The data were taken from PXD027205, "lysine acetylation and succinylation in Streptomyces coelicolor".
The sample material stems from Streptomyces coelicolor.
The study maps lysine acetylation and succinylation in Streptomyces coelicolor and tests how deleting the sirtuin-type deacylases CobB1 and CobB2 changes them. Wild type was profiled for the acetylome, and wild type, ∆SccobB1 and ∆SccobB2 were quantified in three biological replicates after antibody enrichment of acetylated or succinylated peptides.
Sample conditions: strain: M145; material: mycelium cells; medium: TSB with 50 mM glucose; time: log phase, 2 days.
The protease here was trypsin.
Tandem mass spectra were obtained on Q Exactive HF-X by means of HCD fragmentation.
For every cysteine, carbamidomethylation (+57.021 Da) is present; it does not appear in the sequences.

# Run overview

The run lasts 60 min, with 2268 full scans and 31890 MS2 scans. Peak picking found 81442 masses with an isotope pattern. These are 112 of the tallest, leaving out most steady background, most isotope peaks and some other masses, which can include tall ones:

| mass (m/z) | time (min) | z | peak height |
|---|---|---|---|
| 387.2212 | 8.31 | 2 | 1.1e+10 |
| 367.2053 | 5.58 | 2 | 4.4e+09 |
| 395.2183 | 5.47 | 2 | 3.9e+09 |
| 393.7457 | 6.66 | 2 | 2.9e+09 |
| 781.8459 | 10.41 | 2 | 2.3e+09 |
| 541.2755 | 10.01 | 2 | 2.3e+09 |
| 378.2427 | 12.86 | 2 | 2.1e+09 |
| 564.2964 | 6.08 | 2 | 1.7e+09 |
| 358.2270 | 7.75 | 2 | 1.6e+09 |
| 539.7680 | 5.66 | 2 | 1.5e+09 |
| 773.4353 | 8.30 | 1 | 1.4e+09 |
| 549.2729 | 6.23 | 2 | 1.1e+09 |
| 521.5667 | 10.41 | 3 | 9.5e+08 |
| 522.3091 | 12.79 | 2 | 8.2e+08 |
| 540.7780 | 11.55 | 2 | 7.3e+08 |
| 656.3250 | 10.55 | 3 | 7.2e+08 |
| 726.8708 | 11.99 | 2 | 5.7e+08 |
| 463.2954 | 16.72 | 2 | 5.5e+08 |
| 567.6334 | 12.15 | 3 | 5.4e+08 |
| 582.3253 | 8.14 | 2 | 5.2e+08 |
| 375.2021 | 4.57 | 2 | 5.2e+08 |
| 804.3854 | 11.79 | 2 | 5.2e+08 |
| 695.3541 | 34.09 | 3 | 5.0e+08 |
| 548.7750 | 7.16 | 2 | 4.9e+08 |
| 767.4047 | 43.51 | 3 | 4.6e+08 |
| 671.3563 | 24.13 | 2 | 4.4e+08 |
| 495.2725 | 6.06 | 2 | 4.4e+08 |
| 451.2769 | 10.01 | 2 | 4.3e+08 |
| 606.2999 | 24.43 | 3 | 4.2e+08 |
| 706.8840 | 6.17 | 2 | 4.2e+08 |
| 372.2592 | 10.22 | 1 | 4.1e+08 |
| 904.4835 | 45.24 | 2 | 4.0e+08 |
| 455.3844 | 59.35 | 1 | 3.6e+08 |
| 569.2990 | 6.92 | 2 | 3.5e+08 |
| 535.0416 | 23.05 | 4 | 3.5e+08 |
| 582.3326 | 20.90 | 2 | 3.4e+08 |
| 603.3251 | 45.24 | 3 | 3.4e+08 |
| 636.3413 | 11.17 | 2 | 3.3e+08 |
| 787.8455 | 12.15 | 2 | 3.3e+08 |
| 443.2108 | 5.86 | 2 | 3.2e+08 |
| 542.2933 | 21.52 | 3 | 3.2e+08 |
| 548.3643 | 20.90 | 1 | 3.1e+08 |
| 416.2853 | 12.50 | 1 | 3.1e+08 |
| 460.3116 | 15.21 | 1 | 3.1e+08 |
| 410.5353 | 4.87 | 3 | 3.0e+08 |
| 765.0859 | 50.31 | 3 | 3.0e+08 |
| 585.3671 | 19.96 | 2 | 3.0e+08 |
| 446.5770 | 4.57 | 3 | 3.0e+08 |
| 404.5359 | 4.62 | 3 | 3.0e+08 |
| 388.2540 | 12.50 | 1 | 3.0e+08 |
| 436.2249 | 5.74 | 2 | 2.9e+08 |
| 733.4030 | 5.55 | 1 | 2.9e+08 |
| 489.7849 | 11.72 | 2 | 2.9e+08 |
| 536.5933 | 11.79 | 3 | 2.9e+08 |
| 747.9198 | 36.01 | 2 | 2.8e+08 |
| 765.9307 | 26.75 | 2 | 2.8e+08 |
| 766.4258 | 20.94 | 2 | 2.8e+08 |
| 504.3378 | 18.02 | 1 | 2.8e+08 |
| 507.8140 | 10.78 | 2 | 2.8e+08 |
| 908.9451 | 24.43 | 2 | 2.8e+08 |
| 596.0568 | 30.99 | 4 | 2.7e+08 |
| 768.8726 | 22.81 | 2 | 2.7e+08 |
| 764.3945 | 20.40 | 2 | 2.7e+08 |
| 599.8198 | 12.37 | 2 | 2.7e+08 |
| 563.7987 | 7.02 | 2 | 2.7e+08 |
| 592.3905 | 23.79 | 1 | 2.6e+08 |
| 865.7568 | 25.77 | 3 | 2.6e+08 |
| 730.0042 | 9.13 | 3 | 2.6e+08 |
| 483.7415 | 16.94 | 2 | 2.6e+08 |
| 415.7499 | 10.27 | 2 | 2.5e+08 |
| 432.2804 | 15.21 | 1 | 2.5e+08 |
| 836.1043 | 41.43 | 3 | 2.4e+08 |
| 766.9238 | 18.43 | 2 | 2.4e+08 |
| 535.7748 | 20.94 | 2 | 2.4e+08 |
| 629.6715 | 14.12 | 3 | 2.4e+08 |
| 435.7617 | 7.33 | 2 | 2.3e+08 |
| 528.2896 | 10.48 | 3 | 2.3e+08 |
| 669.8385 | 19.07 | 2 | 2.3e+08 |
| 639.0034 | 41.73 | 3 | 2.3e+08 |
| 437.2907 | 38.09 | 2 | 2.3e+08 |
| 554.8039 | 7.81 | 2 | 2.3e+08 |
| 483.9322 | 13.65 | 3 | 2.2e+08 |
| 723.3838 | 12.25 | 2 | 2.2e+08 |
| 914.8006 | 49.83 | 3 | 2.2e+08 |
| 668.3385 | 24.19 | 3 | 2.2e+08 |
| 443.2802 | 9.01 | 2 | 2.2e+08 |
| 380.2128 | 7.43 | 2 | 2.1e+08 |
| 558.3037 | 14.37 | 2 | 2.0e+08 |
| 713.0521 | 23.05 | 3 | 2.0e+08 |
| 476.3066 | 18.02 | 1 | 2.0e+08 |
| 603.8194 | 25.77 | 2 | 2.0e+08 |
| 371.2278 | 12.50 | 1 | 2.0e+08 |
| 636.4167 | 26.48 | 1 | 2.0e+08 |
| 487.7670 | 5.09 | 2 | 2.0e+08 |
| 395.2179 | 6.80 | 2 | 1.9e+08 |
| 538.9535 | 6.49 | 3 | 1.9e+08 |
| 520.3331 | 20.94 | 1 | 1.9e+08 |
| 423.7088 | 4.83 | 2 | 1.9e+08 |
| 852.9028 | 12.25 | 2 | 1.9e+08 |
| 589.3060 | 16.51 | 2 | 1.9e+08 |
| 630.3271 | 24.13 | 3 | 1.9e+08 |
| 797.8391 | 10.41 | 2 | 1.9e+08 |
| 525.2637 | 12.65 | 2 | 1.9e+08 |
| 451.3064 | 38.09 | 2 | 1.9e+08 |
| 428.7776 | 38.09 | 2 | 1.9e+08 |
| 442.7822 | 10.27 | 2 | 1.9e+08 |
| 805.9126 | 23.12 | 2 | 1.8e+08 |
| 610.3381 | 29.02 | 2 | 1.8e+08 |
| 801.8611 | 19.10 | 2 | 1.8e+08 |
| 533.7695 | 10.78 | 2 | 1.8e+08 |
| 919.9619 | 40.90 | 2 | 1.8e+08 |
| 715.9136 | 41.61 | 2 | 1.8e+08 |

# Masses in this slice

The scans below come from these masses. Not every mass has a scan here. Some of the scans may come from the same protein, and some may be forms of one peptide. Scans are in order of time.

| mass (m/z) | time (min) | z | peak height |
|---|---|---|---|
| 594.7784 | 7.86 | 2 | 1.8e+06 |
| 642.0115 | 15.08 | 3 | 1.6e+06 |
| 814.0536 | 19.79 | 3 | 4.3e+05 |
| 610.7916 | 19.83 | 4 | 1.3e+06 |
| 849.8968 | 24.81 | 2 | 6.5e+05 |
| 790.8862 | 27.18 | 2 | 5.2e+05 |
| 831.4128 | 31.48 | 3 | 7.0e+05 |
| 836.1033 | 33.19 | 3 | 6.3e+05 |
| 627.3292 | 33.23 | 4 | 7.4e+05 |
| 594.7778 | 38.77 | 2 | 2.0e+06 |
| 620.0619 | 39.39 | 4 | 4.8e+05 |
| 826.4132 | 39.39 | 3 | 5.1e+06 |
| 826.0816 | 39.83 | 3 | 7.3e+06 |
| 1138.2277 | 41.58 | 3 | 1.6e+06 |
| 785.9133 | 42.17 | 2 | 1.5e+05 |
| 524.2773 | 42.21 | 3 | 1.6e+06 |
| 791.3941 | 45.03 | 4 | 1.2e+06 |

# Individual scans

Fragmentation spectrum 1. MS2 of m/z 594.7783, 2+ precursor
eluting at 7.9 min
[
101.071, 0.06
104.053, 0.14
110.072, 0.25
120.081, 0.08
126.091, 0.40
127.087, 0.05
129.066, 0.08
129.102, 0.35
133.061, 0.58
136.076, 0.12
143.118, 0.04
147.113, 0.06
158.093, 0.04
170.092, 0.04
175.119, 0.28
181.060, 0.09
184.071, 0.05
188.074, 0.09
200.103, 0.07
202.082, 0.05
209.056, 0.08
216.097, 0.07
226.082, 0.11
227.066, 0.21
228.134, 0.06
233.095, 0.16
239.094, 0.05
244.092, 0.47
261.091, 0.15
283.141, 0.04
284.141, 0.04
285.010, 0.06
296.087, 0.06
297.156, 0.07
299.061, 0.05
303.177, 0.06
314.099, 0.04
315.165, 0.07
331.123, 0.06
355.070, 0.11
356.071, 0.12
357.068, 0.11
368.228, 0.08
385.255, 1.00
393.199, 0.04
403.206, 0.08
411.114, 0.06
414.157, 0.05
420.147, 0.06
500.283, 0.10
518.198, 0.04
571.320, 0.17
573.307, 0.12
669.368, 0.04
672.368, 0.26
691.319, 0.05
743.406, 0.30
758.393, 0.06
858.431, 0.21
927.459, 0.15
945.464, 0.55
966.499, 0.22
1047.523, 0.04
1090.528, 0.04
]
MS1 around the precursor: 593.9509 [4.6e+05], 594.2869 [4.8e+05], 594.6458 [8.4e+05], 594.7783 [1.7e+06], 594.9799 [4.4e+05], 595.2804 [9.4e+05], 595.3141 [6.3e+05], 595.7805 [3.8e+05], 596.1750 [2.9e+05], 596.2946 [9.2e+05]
Peaks accounted for:
| m/z | ion |
|---|---|
| 101.071 | imm Q |
| 158.093 | y1-NH3 |
| 175.119 | y1 |
| 216.097 | a2 |
| 226.082 | b2-H2O |
| 227.066 | b2-NH3 |
| 244.092 | b2 |
| 314.099 | b3-NH3 |
| 331.123 | b3 |
| 368.228 | y3-NH3 |
| 385.255 | y3 |
| 500.283 | y4 |
| 571.320 | y5 |
| 672.368 | y6 |
| 743.406 | y7 |
| 858.431 | y8 |
| 927.459 | y9-H2O |
| 945.464 | y9 |
Potential peptides:
#1 DQSDATADPLR (0.99)
From: Diaminobutyrate-pyruvate aminotransferase (SCO6279, Q93S10)

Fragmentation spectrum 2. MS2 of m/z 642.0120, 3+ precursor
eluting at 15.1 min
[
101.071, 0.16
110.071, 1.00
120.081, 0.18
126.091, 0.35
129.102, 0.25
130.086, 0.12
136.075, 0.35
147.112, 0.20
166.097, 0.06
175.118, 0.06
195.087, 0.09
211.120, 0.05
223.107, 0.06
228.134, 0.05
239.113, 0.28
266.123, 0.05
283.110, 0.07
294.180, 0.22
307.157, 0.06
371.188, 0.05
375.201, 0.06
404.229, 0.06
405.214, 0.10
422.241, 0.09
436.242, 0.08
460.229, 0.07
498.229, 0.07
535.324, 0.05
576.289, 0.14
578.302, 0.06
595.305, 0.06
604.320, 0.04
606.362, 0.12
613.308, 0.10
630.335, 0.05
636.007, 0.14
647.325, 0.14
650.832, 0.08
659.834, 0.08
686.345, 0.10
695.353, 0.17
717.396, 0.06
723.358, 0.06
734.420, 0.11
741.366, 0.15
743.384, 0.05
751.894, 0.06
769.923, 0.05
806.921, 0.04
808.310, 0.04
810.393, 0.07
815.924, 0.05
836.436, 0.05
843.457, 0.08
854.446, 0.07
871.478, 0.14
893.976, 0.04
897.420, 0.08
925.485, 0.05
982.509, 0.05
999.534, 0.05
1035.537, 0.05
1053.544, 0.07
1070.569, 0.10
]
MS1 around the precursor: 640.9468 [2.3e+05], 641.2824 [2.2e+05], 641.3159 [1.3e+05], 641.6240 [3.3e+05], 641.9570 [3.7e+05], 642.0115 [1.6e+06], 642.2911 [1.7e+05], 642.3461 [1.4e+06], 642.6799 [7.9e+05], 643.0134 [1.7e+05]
Peaks accounted for:
| m/z | ion |
|---|---|
| 101.071 | imm Q |
| 110.071 | imm H |
| 120.081 | imm F |
| 126.091 | imm K(ac)-NH3 |
| 129.102 | y1-H2O |
| 130.086 | y1-NH3 |
| 147.112 | y1 |
| 211.120 | a2 |
| 228.134 | GK[Acetyl] internal |
| 239.113 | b2 |
| 266.123 | QH internal |
| 294.180 | y2 |
| 307.157 | b5++ |
| 371.188 | b6++ |
| 375.201 | FGK[Acetyl] internal |
| 404.229 | y3-H2O |
| 405.214 | y3-NH3 |
| 422.241 | y3 |
| 436.242 | y7++ |
| 535.324 | y4 |
| 606.362 | y5 |
| 613.308 | b5 |
| 636.007 | precursor-H2O+++ |
| 650.832 | b11-H2O++ |
| 659.834 | b11++ |
| 686.345 | b12-H2O++ |
| 695.353 | b12++ |
| 717.396 | y6-NH3 |
| 723.358 | b6-H2O |
| 734.420 | y6 |
| 741.366 | b6 |
| 743.384 | b13-NH3++ |
| 751.894 | b13++ |
| 769.923 | y13++ |
| 806.921 | b14-H2O++ |
| 815.924 | b14++ |
| 836.436 | b7-H2O |
| 843.457 | y14++ |
| 854.446 | b7 |
| 871.478 | y7 |
| 893.976 | y15++ |
| 925.485 | b8 |
| 982.509 | y8-NH3 |
| 999.534 | y8 |
| 1035.537 | b9-H2O |
| 1053.544 | b9 |
| 1070.569 | y9 |
Potential peptides:
#1 HTFGK[Acetyl]QIAQHQAIQFK (0.99)
From: Acyl-CoA dehydrogenase (SCO6469, Q9ZBK5)

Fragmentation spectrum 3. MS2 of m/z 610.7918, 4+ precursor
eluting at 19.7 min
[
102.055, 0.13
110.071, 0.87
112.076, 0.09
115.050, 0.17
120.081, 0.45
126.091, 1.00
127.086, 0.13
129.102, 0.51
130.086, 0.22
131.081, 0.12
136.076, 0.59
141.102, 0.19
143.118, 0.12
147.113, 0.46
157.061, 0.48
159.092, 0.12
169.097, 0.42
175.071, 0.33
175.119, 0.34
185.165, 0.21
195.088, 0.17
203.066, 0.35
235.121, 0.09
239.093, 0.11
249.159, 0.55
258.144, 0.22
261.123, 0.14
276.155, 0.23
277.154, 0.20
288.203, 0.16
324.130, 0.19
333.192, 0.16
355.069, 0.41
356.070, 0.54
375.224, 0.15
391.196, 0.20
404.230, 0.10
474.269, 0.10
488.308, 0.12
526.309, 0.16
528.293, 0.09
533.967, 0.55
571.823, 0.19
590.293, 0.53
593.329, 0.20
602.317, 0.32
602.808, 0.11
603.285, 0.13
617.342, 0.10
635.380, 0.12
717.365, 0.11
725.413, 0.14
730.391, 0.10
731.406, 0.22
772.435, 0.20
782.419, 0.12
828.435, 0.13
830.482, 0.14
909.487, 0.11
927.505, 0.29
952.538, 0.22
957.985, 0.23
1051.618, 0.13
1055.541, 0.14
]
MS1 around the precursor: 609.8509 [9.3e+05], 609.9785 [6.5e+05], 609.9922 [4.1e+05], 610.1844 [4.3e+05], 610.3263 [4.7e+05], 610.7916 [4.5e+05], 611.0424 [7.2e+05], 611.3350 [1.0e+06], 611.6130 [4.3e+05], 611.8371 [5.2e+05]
Peaks accounted for:
| m/z | ion |
|---|---|
| 102.055 | imm E |
| 110.071 | imm H |
| 120.081 | imm F |
| 126.091 | imm K(ac)-NH3 |
| 129.102 | y1-H2O |
| 130.086 | y1-NH3 |
| 143.118 | imm K(ac) |
| 147.113 | y1 |
| 175.071 | a2 |
| 203.066 | b2 |
| 258.144 | y2-H2O |
| 276.155 | y2 |
| 324.130 | EGH internal |
| 375.224 | y3 |
| 488.308 | y4 |
| 635.380 | y5 |
| 730.391 | y12++ |
| 957.985 | y17++ |
| 1055.541 | y9 |
Potential peptides:
#1 SDEGHPEGTAPHK[Acetyl]SMTTFLVEK (0.90)
From: Acyl-CoA dehydrogenase (SCO6469, Q9ZBK5)

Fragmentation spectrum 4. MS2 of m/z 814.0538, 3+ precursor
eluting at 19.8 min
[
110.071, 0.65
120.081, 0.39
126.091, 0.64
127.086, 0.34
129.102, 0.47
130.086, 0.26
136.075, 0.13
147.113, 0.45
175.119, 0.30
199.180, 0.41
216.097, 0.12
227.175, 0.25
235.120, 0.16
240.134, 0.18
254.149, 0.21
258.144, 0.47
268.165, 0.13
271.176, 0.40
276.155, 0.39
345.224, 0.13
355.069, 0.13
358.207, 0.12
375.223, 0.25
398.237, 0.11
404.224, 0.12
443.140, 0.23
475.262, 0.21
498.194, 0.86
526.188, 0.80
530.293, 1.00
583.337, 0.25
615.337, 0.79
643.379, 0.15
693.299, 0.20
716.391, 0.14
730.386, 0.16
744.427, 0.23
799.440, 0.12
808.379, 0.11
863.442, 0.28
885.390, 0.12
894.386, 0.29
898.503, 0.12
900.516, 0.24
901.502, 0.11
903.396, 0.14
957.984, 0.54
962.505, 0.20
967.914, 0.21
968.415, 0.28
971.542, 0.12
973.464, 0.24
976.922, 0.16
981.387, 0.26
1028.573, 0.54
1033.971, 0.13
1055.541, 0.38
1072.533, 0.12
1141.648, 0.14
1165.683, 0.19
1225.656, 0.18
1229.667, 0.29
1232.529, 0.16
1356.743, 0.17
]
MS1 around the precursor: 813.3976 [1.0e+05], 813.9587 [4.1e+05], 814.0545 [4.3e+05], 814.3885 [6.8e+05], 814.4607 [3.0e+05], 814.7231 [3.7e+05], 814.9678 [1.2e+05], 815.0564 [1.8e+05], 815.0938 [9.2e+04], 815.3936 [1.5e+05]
Same neutral mass as scan 3, in a different charge state and at about the same time. The peaks in common include that scan's y1, y2, y3, y9, y12++ and y17++.
Peaks accounted for:
| m/z | ion |
|---|---|
| 110.071 | imm H |
| 120.081 | imm F |
| 126.091 | imm K(ac)-NH3 |
| 129.102 | y1-H2O |
| 130.086 | y1-NH3 |
| 147.113 | y1 |
| 258.144 | y2-H2O |
| 276.155 | y2 |
| 375.223 | y3 |
| 498.194 | a5 |
| 526.188 | b5 |
| 693.299 | b13++ |
| 730.386 | y12++ |
| 808.379 | precursor-NH3+++ |
| 894.386 | b17-H2O++ |
| 903.396 | b17++ |
| 957.984 | y17++ |
| 967.914 | b18-H2O++ |
| 968.415 | b18-NH3++ |
| 976.922 | b18++ |
| 981.387 | b10 |
| 1055.541 | y9 |
| 1225.656 | y10 |
Potential peptides:
#1 SDEGHPEGTAPHK[Acetyl]SMTTFLVEK (0.90)
From: Acyl-CoA dehydrogenase (SCO6469, Q9ZBK5)

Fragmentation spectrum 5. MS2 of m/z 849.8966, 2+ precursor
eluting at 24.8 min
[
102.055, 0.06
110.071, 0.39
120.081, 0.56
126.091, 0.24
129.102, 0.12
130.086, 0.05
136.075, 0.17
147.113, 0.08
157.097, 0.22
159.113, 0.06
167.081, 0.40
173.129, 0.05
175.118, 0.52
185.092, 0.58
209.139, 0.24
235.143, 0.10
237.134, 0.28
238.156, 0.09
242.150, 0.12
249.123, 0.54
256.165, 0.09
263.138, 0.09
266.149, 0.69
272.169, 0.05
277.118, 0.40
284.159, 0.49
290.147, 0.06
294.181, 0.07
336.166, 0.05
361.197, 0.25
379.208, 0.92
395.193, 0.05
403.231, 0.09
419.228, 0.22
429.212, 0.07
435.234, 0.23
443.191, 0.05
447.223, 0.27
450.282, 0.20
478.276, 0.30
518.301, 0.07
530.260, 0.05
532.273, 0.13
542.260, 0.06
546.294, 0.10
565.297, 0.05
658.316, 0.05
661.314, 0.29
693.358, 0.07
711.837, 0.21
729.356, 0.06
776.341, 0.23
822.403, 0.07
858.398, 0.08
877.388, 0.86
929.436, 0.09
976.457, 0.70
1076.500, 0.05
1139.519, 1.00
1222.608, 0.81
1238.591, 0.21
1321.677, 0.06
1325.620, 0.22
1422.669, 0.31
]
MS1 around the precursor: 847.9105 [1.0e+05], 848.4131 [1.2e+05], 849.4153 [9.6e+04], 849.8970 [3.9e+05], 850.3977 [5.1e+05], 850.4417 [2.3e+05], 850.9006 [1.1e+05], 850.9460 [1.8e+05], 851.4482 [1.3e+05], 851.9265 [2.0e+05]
Peaks accounted for:
| m/z | ion |
|---|---|
| 102.055 | imm E |
| 120.081 | imm F |
| 136.075 | imm Y |
| 157.097 | PS-CO internal |
| 167.081 | PS-H2O internal |
| 175.118 | y1 |
| 185.092 | PS internal |
| 235.143 | VY-CO internal |
| 249.123 | a2 |
| 263.138 | VY internal |
| 266.149 | PSV-H2O internal |
| 277.118 | b2 |
| 284.159 | PSV internal |
| 290.147 | y2 |
| 403.231 | y3 |
| 443.191 | b4-H2O |
| 447.223 | PSVY internal |
| 532.273 | y4 |
| 542.260 | b5-H2O |
| 546.294 | PSVYV internal |
| 661.314 | y5 |
| 711.837 | y12++ |
| 776.341 | y6 |
| 822.403 | b7 |
| 877.388 | y7 |
| 976.457 | y8 |
| 1139.519 | y9 |
| 1238.591 | y10 |
| 1325.620 | y11 |
| 1422.669 | y12 |
Potential peptides:
#1 FEPSVYVTDEEIDR (0.99)
From: Diaminobutyrate-pyruvate aminotransferase (SCO6279, Q93S10)

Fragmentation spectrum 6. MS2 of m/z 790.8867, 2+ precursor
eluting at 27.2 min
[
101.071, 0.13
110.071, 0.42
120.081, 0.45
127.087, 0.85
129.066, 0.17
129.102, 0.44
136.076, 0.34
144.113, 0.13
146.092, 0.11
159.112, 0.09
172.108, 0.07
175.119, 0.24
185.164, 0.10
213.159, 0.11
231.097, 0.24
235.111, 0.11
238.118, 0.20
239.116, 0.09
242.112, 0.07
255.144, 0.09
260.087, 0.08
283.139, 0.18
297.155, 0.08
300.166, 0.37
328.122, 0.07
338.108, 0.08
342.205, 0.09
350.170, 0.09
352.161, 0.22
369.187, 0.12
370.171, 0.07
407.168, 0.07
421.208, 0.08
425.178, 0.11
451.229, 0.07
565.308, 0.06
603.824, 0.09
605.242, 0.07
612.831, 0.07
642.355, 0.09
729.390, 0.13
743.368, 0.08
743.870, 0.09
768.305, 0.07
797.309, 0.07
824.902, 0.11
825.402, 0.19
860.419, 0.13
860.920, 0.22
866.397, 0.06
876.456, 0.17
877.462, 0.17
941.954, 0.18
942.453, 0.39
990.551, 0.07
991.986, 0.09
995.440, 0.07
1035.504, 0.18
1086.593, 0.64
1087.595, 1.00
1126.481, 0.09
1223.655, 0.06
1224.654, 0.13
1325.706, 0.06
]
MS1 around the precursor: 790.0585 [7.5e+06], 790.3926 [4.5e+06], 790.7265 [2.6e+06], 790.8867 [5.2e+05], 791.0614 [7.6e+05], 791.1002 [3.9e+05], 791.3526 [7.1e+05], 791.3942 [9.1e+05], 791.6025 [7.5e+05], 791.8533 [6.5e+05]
Peaks accounted for:
| m/z | ion |
|---|---|
| 136.076 | imm Y |
| 175.119 | y1 |
| 185.164 | a2 |
| 213.159 | b2 |
| 342.205 | b3 |
| 565.308 | y5 |
| 866.397 | y8 |
| 995.440 | y9 |
| 1126.481 | y10 |
Potential peptides:
#1 VLEIMEADDGAVYR (0.80)
#2 something unlisted (0.20)
From: Diaminobutyrate-pyruvate aminotransferase (SCO6279, Q93S10), if the peptide is right

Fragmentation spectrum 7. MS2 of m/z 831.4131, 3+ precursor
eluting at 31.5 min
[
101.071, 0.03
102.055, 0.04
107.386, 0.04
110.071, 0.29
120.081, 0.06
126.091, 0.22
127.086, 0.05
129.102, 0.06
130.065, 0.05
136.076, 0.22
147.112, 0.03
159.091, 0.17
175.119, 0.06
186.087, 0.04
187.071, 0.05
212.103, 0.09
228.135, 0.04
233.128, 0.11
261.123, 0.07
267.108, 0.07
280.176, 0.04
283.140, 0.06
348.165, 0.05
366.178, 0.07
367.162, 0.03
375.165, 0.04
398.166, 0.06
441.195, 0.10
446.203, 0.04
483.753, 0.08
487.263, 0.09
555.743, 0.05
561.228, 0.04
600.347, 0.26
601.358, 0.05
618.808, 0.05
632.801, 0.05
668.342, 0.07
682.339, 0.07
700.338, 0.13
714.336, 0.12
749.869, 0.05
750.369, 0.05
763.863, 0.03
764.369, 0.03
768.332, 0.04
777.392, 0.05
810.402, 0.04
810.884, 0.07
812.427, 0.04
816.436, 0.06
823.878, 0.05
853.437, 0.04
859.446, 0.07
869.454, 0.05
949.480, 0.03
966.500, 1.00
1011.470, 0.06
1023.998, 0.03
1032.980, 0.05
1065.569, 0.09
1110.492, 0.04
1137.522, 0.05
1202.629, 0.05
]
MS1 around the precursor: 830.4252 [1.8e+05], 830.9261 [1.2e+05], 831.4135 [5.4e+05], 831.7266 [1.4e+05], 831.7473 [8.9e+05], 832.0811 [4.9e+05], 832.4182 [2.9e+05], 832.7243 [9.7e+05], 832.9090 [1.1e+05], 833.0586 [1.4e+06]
Peaks accounted for:
| m/z | ion |
|---|---|
| 110.071 | imm H |
| 126.091 | imm K(ac)-NH3 |
| 136.076 | imm Y |
| 175.119 | y1 |
| 186.087 | NA internal |
| 187.071 | AD internal |
| 212.103 | PN internal |
| 233.128 | a2 |
| 261.123 | b2 |
| 283.140 | PNA internal |
| 367.162 | PGPD internal |
| 375.165 | b3 |
| 398.166 | PNAD internal |
| 446.203 | b4 |
| 483.753 | y10++ |
| 487.263 | y5 |
| 561.228 | b5 |
| 600.347 | y6 |
| 714.336 | b12++ |
| 763.863 | b13++ |
| 764.369 | b13++ 13C |
| 812.427 | y8 |
| 869.454 | y9 |
| 949.480 | y10-NH3 |
| 966.500 | y10 |
| 1065.569 | y11 |
| 1202.629 | y12 |
Potential peptides:
#1 YPNADLDALM[Oxidation]K[Acetyl]HVPGPDLPTGGR (0.99)
From: DNA topoisomerase (ATP-hydrolyzing) (SCO5836, O50510)

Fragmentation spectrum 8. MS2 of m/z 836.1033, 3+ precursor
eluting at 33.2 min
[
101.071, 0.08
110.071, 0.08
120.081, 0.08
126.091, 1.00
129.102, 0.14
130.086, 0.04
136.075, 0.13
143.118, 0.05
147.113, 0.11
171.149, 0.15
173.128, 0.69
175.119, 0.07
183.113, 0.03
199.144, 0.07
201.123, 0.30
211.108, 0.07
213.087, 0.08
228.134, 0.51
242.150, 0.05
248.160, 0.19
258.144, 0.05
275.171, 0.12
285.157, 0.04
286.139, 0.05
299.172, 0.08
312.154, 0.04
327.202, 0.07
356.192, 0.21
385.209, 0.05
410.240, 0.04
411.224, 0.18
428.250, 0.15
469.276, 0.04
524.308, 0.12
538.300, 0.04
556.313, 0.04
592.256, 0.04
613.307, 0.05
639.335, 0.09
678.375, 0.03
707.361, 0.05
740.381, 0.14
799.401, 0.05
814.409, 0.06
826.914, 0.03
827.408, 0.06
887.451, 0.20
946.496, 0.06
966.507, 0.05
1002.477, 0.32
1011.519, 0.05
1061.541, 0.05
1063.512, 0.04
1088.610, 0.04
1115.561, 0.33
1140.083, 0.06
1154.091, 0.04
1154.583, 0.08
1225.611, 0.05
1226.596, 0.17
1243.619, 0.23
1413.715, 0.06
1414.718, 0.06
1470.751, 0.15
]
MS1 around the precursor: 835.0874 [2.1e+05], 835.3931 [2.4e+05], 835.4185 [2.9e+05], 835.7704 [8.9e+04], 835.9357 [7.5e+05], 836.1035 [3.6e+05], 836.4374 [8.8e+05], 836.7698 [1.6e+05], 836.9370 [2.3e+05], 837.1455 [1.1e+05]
Peaks accounted for:
| m/z | ion |
|---|---|
| 110.071 | imm H |
| 126.091 | imm K(ac)-NH3 |
| 136.075 | imm Y |
| 143.118 | imm K(ac) |
| 171.149 | a2 |
| 175.119 | y1 |
| 199.144 | b2 |
| 385.209 | b4 |
| 556.313 | y5-NH3 |
| 707.361 | y13++ |
| 1011.519 | y18++ |
| 1154.091 | y21++ |
| 1413.715 | y13 |
| 1414.718 | y13 13C |
Potential peptides:
#1 VVGEVMGK[Acetyl]LHPHGDASIYDALVR at M+1 (0.50)
#2 something unlisted (0.50)
From: DNA topoisomerase (ATP-hydrolyzing) (SCO5836, O50510), if the peptide is right

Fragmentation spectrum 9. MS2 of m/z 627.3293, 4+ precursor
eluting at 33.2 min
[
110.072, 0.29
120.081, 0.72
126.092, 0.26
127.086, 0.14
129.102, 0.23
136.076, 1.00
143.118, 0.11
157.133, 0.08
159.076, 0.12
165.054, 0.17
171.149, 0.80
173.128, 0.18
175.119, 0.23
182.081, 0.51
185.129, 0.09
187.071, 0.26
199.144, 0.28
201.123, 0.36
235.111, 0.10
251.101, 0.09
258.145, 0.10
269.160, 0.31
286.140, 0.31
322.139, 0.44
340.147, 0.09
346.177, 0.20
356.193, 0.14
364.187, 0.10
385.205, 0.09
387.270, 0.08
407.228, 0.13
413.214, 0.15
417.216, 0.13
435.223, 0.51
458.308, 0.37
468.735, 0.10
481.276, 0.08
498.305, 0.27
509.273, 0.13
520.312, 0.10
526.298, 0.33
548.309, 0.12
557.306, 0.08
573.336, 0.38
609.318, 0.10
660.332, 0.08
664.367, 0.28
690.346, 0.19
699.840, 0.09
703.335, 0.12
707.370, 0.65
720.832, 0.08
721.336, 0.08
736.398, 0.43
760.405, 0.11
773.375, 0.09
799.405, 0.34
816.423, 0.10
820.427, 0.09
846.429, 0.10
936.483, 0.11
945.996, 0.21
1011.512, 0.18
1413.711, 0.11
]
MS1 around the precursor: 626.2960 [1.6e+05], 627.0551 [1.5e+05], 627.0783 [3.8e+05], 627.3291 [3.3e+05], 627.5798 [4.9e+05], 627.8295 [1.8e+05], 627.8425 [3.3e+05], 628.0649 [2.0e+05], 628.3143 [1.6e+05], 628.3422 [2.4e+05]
Peaks accounted for:
| m/z | ion |
|---|---|
| 110.072 | imm H |
| 126.092 | imm K(ac)-NH3 |
| 136.076 | imm Y |
| 143.118 | imm K(ac) |
| 171.149 | a2 |
| 175.119 | y1 |
| 199.144 | b2 |
| 286.140 | VGE internal |
| 346.177 | SIY-H2O internal |
| 364.187 | SIY internal |
| 385.205 | b4 |
| 387.270 | y3 |
| 413.214 | b8-NH3++ |
| 435.223 | ASIY internal |
| 458.308 | y4 |
| 573.336 | y5 |
| 736.398 | y6 |
| 945.996 | y17++ |
| 1011.512 | y18++ |
| 1413.711 | y13 |
Potential peptides:
#1 VVGEVMGK[Acetyl]LHPHGDASIYDALVR at M+1 (0.90)
From: DNA topoisomerase (ATP-hydrolyzing) (SCO5836, O50510)

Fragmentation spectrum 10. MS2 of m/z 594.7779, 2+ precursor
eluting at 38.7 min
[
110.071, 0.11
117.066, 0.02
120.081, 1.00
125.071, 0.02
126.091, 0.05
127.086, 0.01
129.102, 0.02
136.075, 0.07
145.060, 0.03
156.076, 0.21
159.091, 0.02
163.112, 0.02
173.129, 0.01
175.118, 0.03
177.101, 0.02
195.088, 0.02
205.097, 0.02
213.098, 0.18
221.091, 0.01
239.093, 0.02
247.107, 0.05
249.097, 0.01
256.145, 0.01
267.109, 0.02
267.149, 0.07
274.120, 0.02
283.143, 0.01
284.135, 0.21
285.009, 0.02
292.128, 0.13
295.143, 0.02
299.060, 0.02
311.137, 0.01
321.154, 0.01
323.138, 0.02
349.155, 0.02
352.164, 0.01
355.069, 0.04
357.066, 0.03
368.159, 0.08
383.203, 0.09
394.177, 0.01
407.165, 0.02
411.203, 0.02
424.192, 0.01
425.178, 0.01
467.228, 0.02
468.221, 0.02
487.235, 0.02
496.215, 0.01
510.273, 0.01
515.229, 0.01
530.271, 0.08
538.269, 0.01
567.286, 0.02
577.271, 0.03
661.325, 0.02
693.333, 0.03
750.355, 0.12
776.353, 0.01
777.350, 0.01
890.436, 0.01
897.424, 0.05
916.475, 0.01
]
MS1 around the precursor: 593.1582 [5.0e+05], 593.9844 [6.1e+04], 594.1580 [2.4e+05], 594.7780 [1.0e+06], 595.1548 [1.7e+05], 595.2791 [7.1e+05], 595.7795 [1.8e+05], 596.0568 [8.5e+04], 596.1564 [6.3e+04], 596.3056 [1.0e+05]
Peaks accounted for:
| m/z | ion |
|---|---|
| 110.071 | imm H |
| 117.066 | a2 |
| 120.081 | imm F |
| 136.075 | imm Y |
| 145.060 | b2 |
| 156.076 | y1 |
| 177.101 | GF-CO internal |
| 195.088 | y2-H2O |
| 205.097 | GF internal |
| 213.098 | y2 |
| 221.091 | GY internal |
| 267.149 | FF-CO internal |
| 274.120 | b3-H2O |
| 283.143 | YF-CO internal |
| 284.135 | y3 |
| 292.128 | b3 |
| 295.143 | FF internal |
| 311.137 | YF internal |
| 352.164 | GFF internal |
| 368.159 | FGY internal |
| 383.203 | y4 |
| 467.228 | GYFV internal |
| 468.221 | a5 |
| 496.215 | b5 |
| 515.229 | FFGY internal |
| 530.271 | y5 |
| 693.333 | y6 |
| 750.355 | y7 |
| 897.424 | y8 |
Potential peptides:
#1 SGFFGYFVAGH (0.99)
From: Diaminobutyrate-pyruvate aminotransferase (SCO6279, Q93S10)

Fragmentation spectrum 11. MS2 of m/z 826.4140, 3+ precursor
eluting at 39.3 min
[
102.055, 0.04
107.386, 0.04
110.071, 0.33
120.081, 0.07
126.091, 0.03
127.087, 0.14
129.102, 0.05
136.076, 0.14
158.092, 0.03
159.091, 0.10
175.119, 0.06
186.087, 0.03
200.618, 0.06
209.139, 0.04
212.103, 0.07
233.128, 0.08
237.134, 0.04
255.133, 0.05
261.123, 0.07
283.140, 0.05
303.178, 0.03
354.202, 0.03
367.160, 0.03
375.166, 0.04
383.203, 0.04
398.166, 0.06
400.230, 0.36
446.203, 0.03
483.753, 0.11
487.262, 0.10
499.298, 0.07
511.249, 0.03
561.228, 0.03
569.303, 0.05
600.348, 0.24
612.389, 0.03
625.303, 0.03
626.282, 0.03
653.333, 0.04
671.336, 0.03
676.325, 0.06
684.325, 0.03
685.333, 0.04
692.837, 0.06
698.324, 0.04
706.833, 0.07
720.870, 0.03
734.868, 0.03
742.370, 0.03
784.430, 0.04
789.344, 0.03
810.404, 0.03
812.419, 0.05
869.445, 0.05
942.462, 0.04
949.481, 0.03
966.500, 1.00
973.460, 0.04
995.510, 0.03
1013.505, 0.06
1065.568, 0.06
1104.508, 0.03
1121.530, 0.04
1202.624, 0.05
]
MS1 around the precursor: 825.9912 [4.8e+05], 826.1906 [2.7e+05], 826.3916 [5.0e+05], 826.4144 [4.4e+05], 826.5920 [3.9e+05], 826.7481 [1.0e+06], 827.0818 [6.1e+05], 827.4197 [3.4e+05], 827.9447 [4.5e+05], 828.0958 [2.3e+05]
Compared with scan 7, this peptide measures about 15.00 Da lighter. Recurring here: scan 7's y5, y6, y8, y9, y10, y10++, y11 and y12. Shifted by that mass, divided by the ion's charge: scan 7's b12++ to 706.833.
Peaks accounted for:
| m/z | ion |
|---|---|
| 110.071 | imm H |
| 136.076 | imm Y |
| 158.092 | y1-NH3 |
| 175.119 | y1 |
| 186.087 | NA internal |
| 209.139 | HV-CO internal |
| 212.103 | PN internal |
| 233.128 | a2 |
| 237.134 | HV internal |
| 261.123 | b2 |
| 283.140 | PNA internal |
| 367.160 | PGPD internal |
| 375.166 | b3 |
| 398.166 | PNAD internal |
| 446.203 | b4 |
| 483.753 | y10++ |
| 487.262 | y5 |
| 511.249 | PNADL internal |
| 561.228 | b5 |
| 600.348 | y6 |
| 626.282 | PNADLD internal |
| 698.324 | b12-NH3++ |
| 706.833 | b12++ |
| 789.344 | b7 |
| 812.419 | y8 |
| 869.445 | y9 |
| 949.481 | y10-NH3 |
| 966.500 | y10 |
| 973.460 | b9 |
| 1065.568 | y11 |
| 1104.508 | b10 |
| 1202.624 | y12 |
Potential peptides:
#1 YPNADLDALMK[Carbamyl]HVPGPDLPTGGR (0.90)
From: DNA topoisomerase (ATP-hydrolyzing) (SCO5836, O50510)

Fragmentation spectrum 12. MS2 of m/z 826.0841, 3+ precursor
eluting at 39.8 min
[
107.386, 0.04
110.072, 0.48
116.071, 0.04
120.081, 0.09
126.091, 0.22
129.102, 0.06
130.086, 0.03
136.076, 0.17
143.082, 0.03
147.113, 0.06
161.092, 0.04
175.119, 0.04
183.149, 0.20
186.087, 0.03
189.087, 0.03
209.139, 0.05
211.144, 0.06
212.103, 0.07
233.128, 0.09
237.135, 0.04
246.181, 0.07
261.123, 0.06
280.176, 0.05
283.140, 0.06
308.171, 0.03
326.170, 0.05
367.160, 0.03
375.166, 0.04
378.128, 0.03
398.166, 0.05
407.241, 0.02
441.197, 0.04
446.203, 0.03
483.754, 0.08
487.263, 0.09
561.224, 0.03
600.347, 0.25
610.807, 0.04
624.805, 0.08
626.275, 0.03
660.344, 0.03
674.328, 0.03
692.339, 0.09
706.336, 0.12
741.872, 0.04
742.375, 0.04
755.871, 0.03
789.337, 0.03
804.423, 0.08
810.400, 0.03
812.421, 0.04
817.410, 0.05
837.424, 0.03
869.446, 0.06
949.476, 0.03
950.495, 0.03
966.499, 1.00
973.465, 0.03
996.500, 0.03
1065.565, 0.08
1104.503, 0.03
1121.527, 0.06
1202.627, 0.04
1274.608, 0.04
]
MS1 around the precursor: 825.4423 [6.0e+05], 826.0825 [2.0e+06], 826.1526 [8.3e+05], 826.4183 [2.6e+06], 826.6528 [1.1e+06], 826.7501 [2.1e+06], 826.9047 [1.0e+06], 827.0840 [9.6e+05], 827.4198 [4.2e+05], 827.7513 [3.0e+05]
Relative to scan 7, the neutral mass is about 15.99 Da lighter. The peaks in common include scan 7's y5, y6, y8, y9, y10, y10++, y11 and y12. Moved by the same mass, divided by the ion's charge: scan 7's b12++ to 706.336, b13++ to 755.871.
Peaks accounted for:
| m/z | ion |
|---|---|
| 110.072 | imm H |
| 126.091 | imm K(ac)-NH3 |
| 136.076 | imm Y |
| 175.119 | y1 |
| 183.149 | LP-CO internal |
| 186.087 | NA internal |
| 209.139 | HV-CO internal |
| 211.144 | LP internal |
| 212.103 | PN internal |
| 233.128 | a2 |
| 237.135 | HV internal |
| 261.123 | b2 |
| 280.176 | K[Acetyl]H-CO internal |
| 283.140 | PNA internal |
| 308.171 | K[Acetyl]H internal |
| 326.170 | PDL internal |
| 367.160 | PGPD internal |
| 375.166 | b3 |
| 398.166 | PNAD internal |
| 407.241 | K[Acetyl]HV internal |
| 446.203 | b4 |
| 483.754 | y10++ |
| 487.263 | y5 |
| 561.224 | b5 |
| 600.347 | y6 |
| 626.275 | PNADLD internal |
| 706.336 | b12++ |
| 755.871 | b13++ |
| 789.337 | b7 |
| 812.421 | y8 |
| 869.446 | y9 |
| 949.476 | y10-NH3 |
| 966.499 | y10 |
| 973.465 | b9 |
| 1065.565 | y11 |
| 1104.503 | b10 |
| 1202.627 | y12 |
| 1274.608 | b11 |
Potential peptides:
#1 YPNADLDALMK[Acetyl]HVPGPDLPTGGR (0.99)
From: DNA topoisomerase (ATP-hydrolyzing) (SCO5836, O50510)

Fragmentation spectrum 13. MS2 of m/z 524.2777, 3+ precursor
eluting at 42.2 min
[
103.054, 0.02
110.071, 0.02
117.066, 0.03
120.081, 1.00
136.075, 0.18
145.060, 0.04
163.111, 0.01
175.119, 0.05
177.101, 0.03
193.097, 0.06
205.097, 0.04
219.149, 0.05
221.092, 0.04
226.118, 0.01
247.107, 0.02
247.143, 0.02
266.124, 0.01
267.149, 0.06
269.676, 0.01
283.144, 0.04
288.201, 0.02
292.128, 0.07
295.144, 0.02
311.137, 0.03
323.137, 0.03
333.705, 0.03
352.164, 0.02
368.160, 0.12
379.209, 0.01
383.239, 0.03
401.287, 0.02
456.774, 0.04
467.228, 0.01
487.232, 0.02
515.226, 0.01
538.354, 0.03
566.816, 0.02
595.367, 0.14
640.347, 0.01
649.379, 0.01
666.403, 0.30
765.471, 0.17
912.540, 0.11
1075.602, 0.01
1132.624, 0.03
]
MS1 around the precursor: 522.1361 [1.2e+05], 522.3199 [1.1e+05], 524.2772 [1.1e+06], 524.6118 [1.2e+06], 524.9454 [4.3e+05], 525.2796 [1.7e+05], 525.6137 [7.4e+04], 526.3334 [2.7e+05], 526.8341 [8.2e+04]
Relative to scan 10, this peptide measures about 382.27 Da heavier. Recurring here: that scan's b2 and b3. Shifted by that mass: that scan's y2 to 595.367 (y5 here), y3 to 666.403 (y6 here), y4 to 765.471 (y7 here), y5 to 912.540 (y8 here), y6 to 1075.602 (y9 here).
Peaks accounted for:
| m/z | ion |
|---|---|
| 110.071 | imm H |
| 117.066 | a2 |
| 120.081 | imm F |
| 136.075 | imm Y |
| 145.060 | b2 |
| 175.119 | y1 |
| 177.101 | GF-CO internal |
| 193.097 | GY-CO internal |
| 205.097 | GF internal |
| 219.149 | FV-CO internal |
| 221.092 | GY internal |
| 247.143 | FV internal |
| 266.124 | AGH internal |
| 267.149 | FF-CO internal |
| 269.676 | y4++ |
| 283.144 | YF-CO internal |
| 288.201 | y2 |
| 292.128 | b3 |
| 295.144 | FF internal |
| 311.137 | YF internal |
| 333.705 | y6++ |
| 352.164 | GFF internal |
| 368.160 | FGY internal |
| 379.209 | AGHI internal |
| 383.239 | y7++ |
| 401.287 | y3 |
| 456.774 | y8++ |
| 467.228 | GYFV internal |
| 515.226 | FFGY internal |
| 566.816 | y10++ |
| 595.367 | y5 |
| 640.347 | y11++ |
| 649.379 | y6-NH3 |
| 666.403 | y6 |
| 765.471 | y7 |
| 912.540 | y8 |
| 1075.602 | y9 |
| 1132.624 | y10 |
Potential peptides:
#1 SGFFGYFVAGHILR (0.99)
From: Diaminobutyrate-pyruvate aminotransferase (SCO6279, Q93S10)

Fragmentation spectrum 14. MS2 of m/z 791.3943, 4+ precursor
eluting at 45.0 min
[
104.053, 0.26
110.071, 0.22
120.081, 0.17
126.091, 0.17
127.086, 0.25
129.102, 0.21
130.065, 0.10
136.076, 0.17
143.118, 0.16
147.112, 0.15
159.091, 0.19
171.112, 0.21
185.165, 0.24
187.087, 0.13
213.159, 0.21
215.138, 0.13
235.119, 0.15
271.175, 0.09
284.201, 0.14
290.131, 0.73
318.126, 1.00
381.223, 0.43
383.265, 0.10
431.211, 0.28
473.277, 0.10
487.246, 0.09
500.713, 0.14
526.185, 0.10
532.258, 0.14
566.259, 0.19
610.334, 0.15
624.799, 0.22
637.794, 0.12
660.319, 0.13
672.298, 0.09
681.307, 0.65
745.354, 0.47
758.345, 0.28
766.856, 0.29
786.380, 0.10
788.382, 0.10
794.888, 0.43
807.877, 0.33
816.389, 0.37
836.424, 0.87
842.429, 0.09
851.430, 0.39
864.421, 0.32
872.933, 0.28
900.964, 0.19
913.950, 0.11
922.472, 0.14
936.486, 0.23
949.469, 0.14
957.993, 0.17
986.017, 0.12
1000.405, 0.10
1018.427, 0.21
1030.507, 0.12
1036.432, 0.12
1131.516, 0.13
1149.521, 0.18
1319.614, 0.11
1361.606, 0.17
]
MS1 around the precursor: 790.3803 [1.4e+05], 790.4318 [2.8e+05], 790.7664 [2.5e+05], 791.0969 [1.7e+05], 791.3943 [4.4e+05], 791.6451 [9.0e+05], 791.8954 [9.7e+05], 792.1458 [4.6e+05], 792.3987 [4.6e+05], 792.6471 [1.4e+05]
Peaks accounted for:
| m/z | ion |
|---|---|
| 104.053 | imm M |
| 110.071 | imm H |
| 126.091 | imm K(ac)-NH3 |
| 129.102 | y1-H2O |
| 143.118 | imm K(ac) |
| 147.112 | y1 |
| 159.091 | imm W |
| 171.112 | VA internal |
| 185.165 | LV-CO internal |
| 213.159 | LV internal |
| 215.138 | LT internal |
| 235.119 | HP internal |
| 290.131 | a2 |
| 318.126 | b2 |
| 381.223 | y3 |
| 383.265 | LVK[Acetyl] internal |
| 431.211 | b3 |
| 487.246 | y9++ |
| 532.258 | b4 |
| 610.334 | y6 |
| 637.794 | y12++ |
| 672.298 | y13-H2O++ |
| 681.307 | y13++ |
| 836.424 | y8 |
| 1018.427 | b10-H2O |
| 1030.507 | y10 |
| 1036.432 | b10 |
| 1131.516 | b11-H2O |
| 1149.521 | b11 |
| 1361.606 | y13 |
Potential peptides:
#1 MWLTN[Deamidated]GGTSSLVAVLVK[Acetyl]SDEGHPEGTAPHK at M+1 (0.90)
From: Acyl-CoA dehydrogenase (SCO6469, Q9ZBK5)

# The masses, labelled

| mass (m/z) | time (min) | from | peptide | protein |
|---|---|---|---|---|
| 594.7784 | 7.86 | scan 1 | DQSDATADPLR | Diaminobutyrate-pyruvate aminotransferase (Q93S10) |
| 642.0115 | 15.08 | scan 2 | HTFGK[Acetyl]QIAQHQAIQFK | Acyl-CoA dehydrogenase (Q9ZBK5) |
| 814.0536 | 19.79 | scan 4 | SDEGHPEGTAPHK[Acetyl]SMTTFLVEK | Acyl-CoA dehydrogenase (Q9ZBK5) |
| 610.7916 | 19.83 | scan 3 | SDEGHPEGTAPHK[Acetyl]SMTTFLVEK | Acyl-CoA dehydrogenase (Q9ZBK5) |
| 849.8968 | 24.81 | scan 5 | FEPSVYVTDEEIDR | Diaminobutyrate-pyruvate aminotransferase (Q93S10) |
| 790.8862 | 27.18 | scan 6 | VLEIMEADDGAVYR (uncertain) | Diaminobutyrate-pyruvate aminotransferase (Q93S10), if the peptide is right |
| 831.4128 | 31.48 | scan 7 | YPNADLDALM[Oxidation]K[Acetyl]HVPGPDLPTGGR | DNA topoisomerase (ATP-hydrolyzing) (O50510) |
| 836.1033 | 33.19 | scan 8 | VVGEVMGK[Acetyl]LHPHGDASIYDALVR at M+1 (only a guess) | DNA topoisomerase (ATP-hydrolyzing) (O50510), if the peptide is right |
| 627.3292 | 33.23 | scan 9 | VVGEVMGK[Acetyl]LHPHGDASIYDALVR at M+1 | DNA topoisomerase (ATP-hydrolyzing) (O50510) |
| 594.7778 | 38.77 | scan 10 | SGFFGYFVAGH | Diaminobutyrate-pyruvate aminotransferase (Q93S10) |
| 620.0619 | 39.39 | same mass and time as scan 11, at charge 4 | YPNADLDALMK[Carbamyl]HVPGPDLPTGGR | DNA topoisomerase (ATP-hydrolyzing) (O50510) |
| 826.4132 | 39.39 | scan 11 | YPNADLDALMK[Carbamyl]HVPGPDLPTGGR | DNA topoisomerase (ATP-hydrolyzing) (O50510) |
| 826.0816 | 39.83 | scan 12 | YPNADLDALMK[Acetyl]HVPGPDLPTGGR | DNA topoisomerase (ATP-hydrolyzing) (O50510) |
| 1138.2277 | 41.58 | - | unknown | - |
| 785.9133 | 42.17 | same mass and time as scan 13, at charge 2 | SGFFGYFVAGHILR | Diaminobutyrate-pyruvate aminotransferase (Q93S10) |
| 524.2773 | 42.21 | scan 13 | SGFFGYFVAGHILR | Diaminobutyrate-pyruvate aminotransferase (Q93S10) |
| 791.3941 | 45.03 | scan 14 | MWLTN[Deamidated]GGTSSLVAVLVK[Acetyl]SDEGHPEGTAPHK at M+1 | Acyl-CoA dehydrogenase (Q9ZBK5) |

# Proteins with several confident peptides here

- Scans 1, 5, 10 and 13: 4 peptides of Diaminobutyrate-pyruvate aminotransferase (SCO6279, Q93S10). These scans cover residues 435-445, 450-463 and 481-494 of its 518 residues. Scan 6 may belong here too.
- Scans 2, 3, 4 and 14: 3 peptides of Acyl-CoA dehydrogenase (SCO6469, Q9ZBK5). These scans cover residues 159-197 and 285-300 of its 401 residues.
- Scans 7, 9, 11 and 12: 2 peptides of DNA topoisomerase (ATP-hydrolyzing) (SCO5836, O50510). These scans cover residues 80-102 and 212-234 of its 818 residues. Scan 8 may belong here too.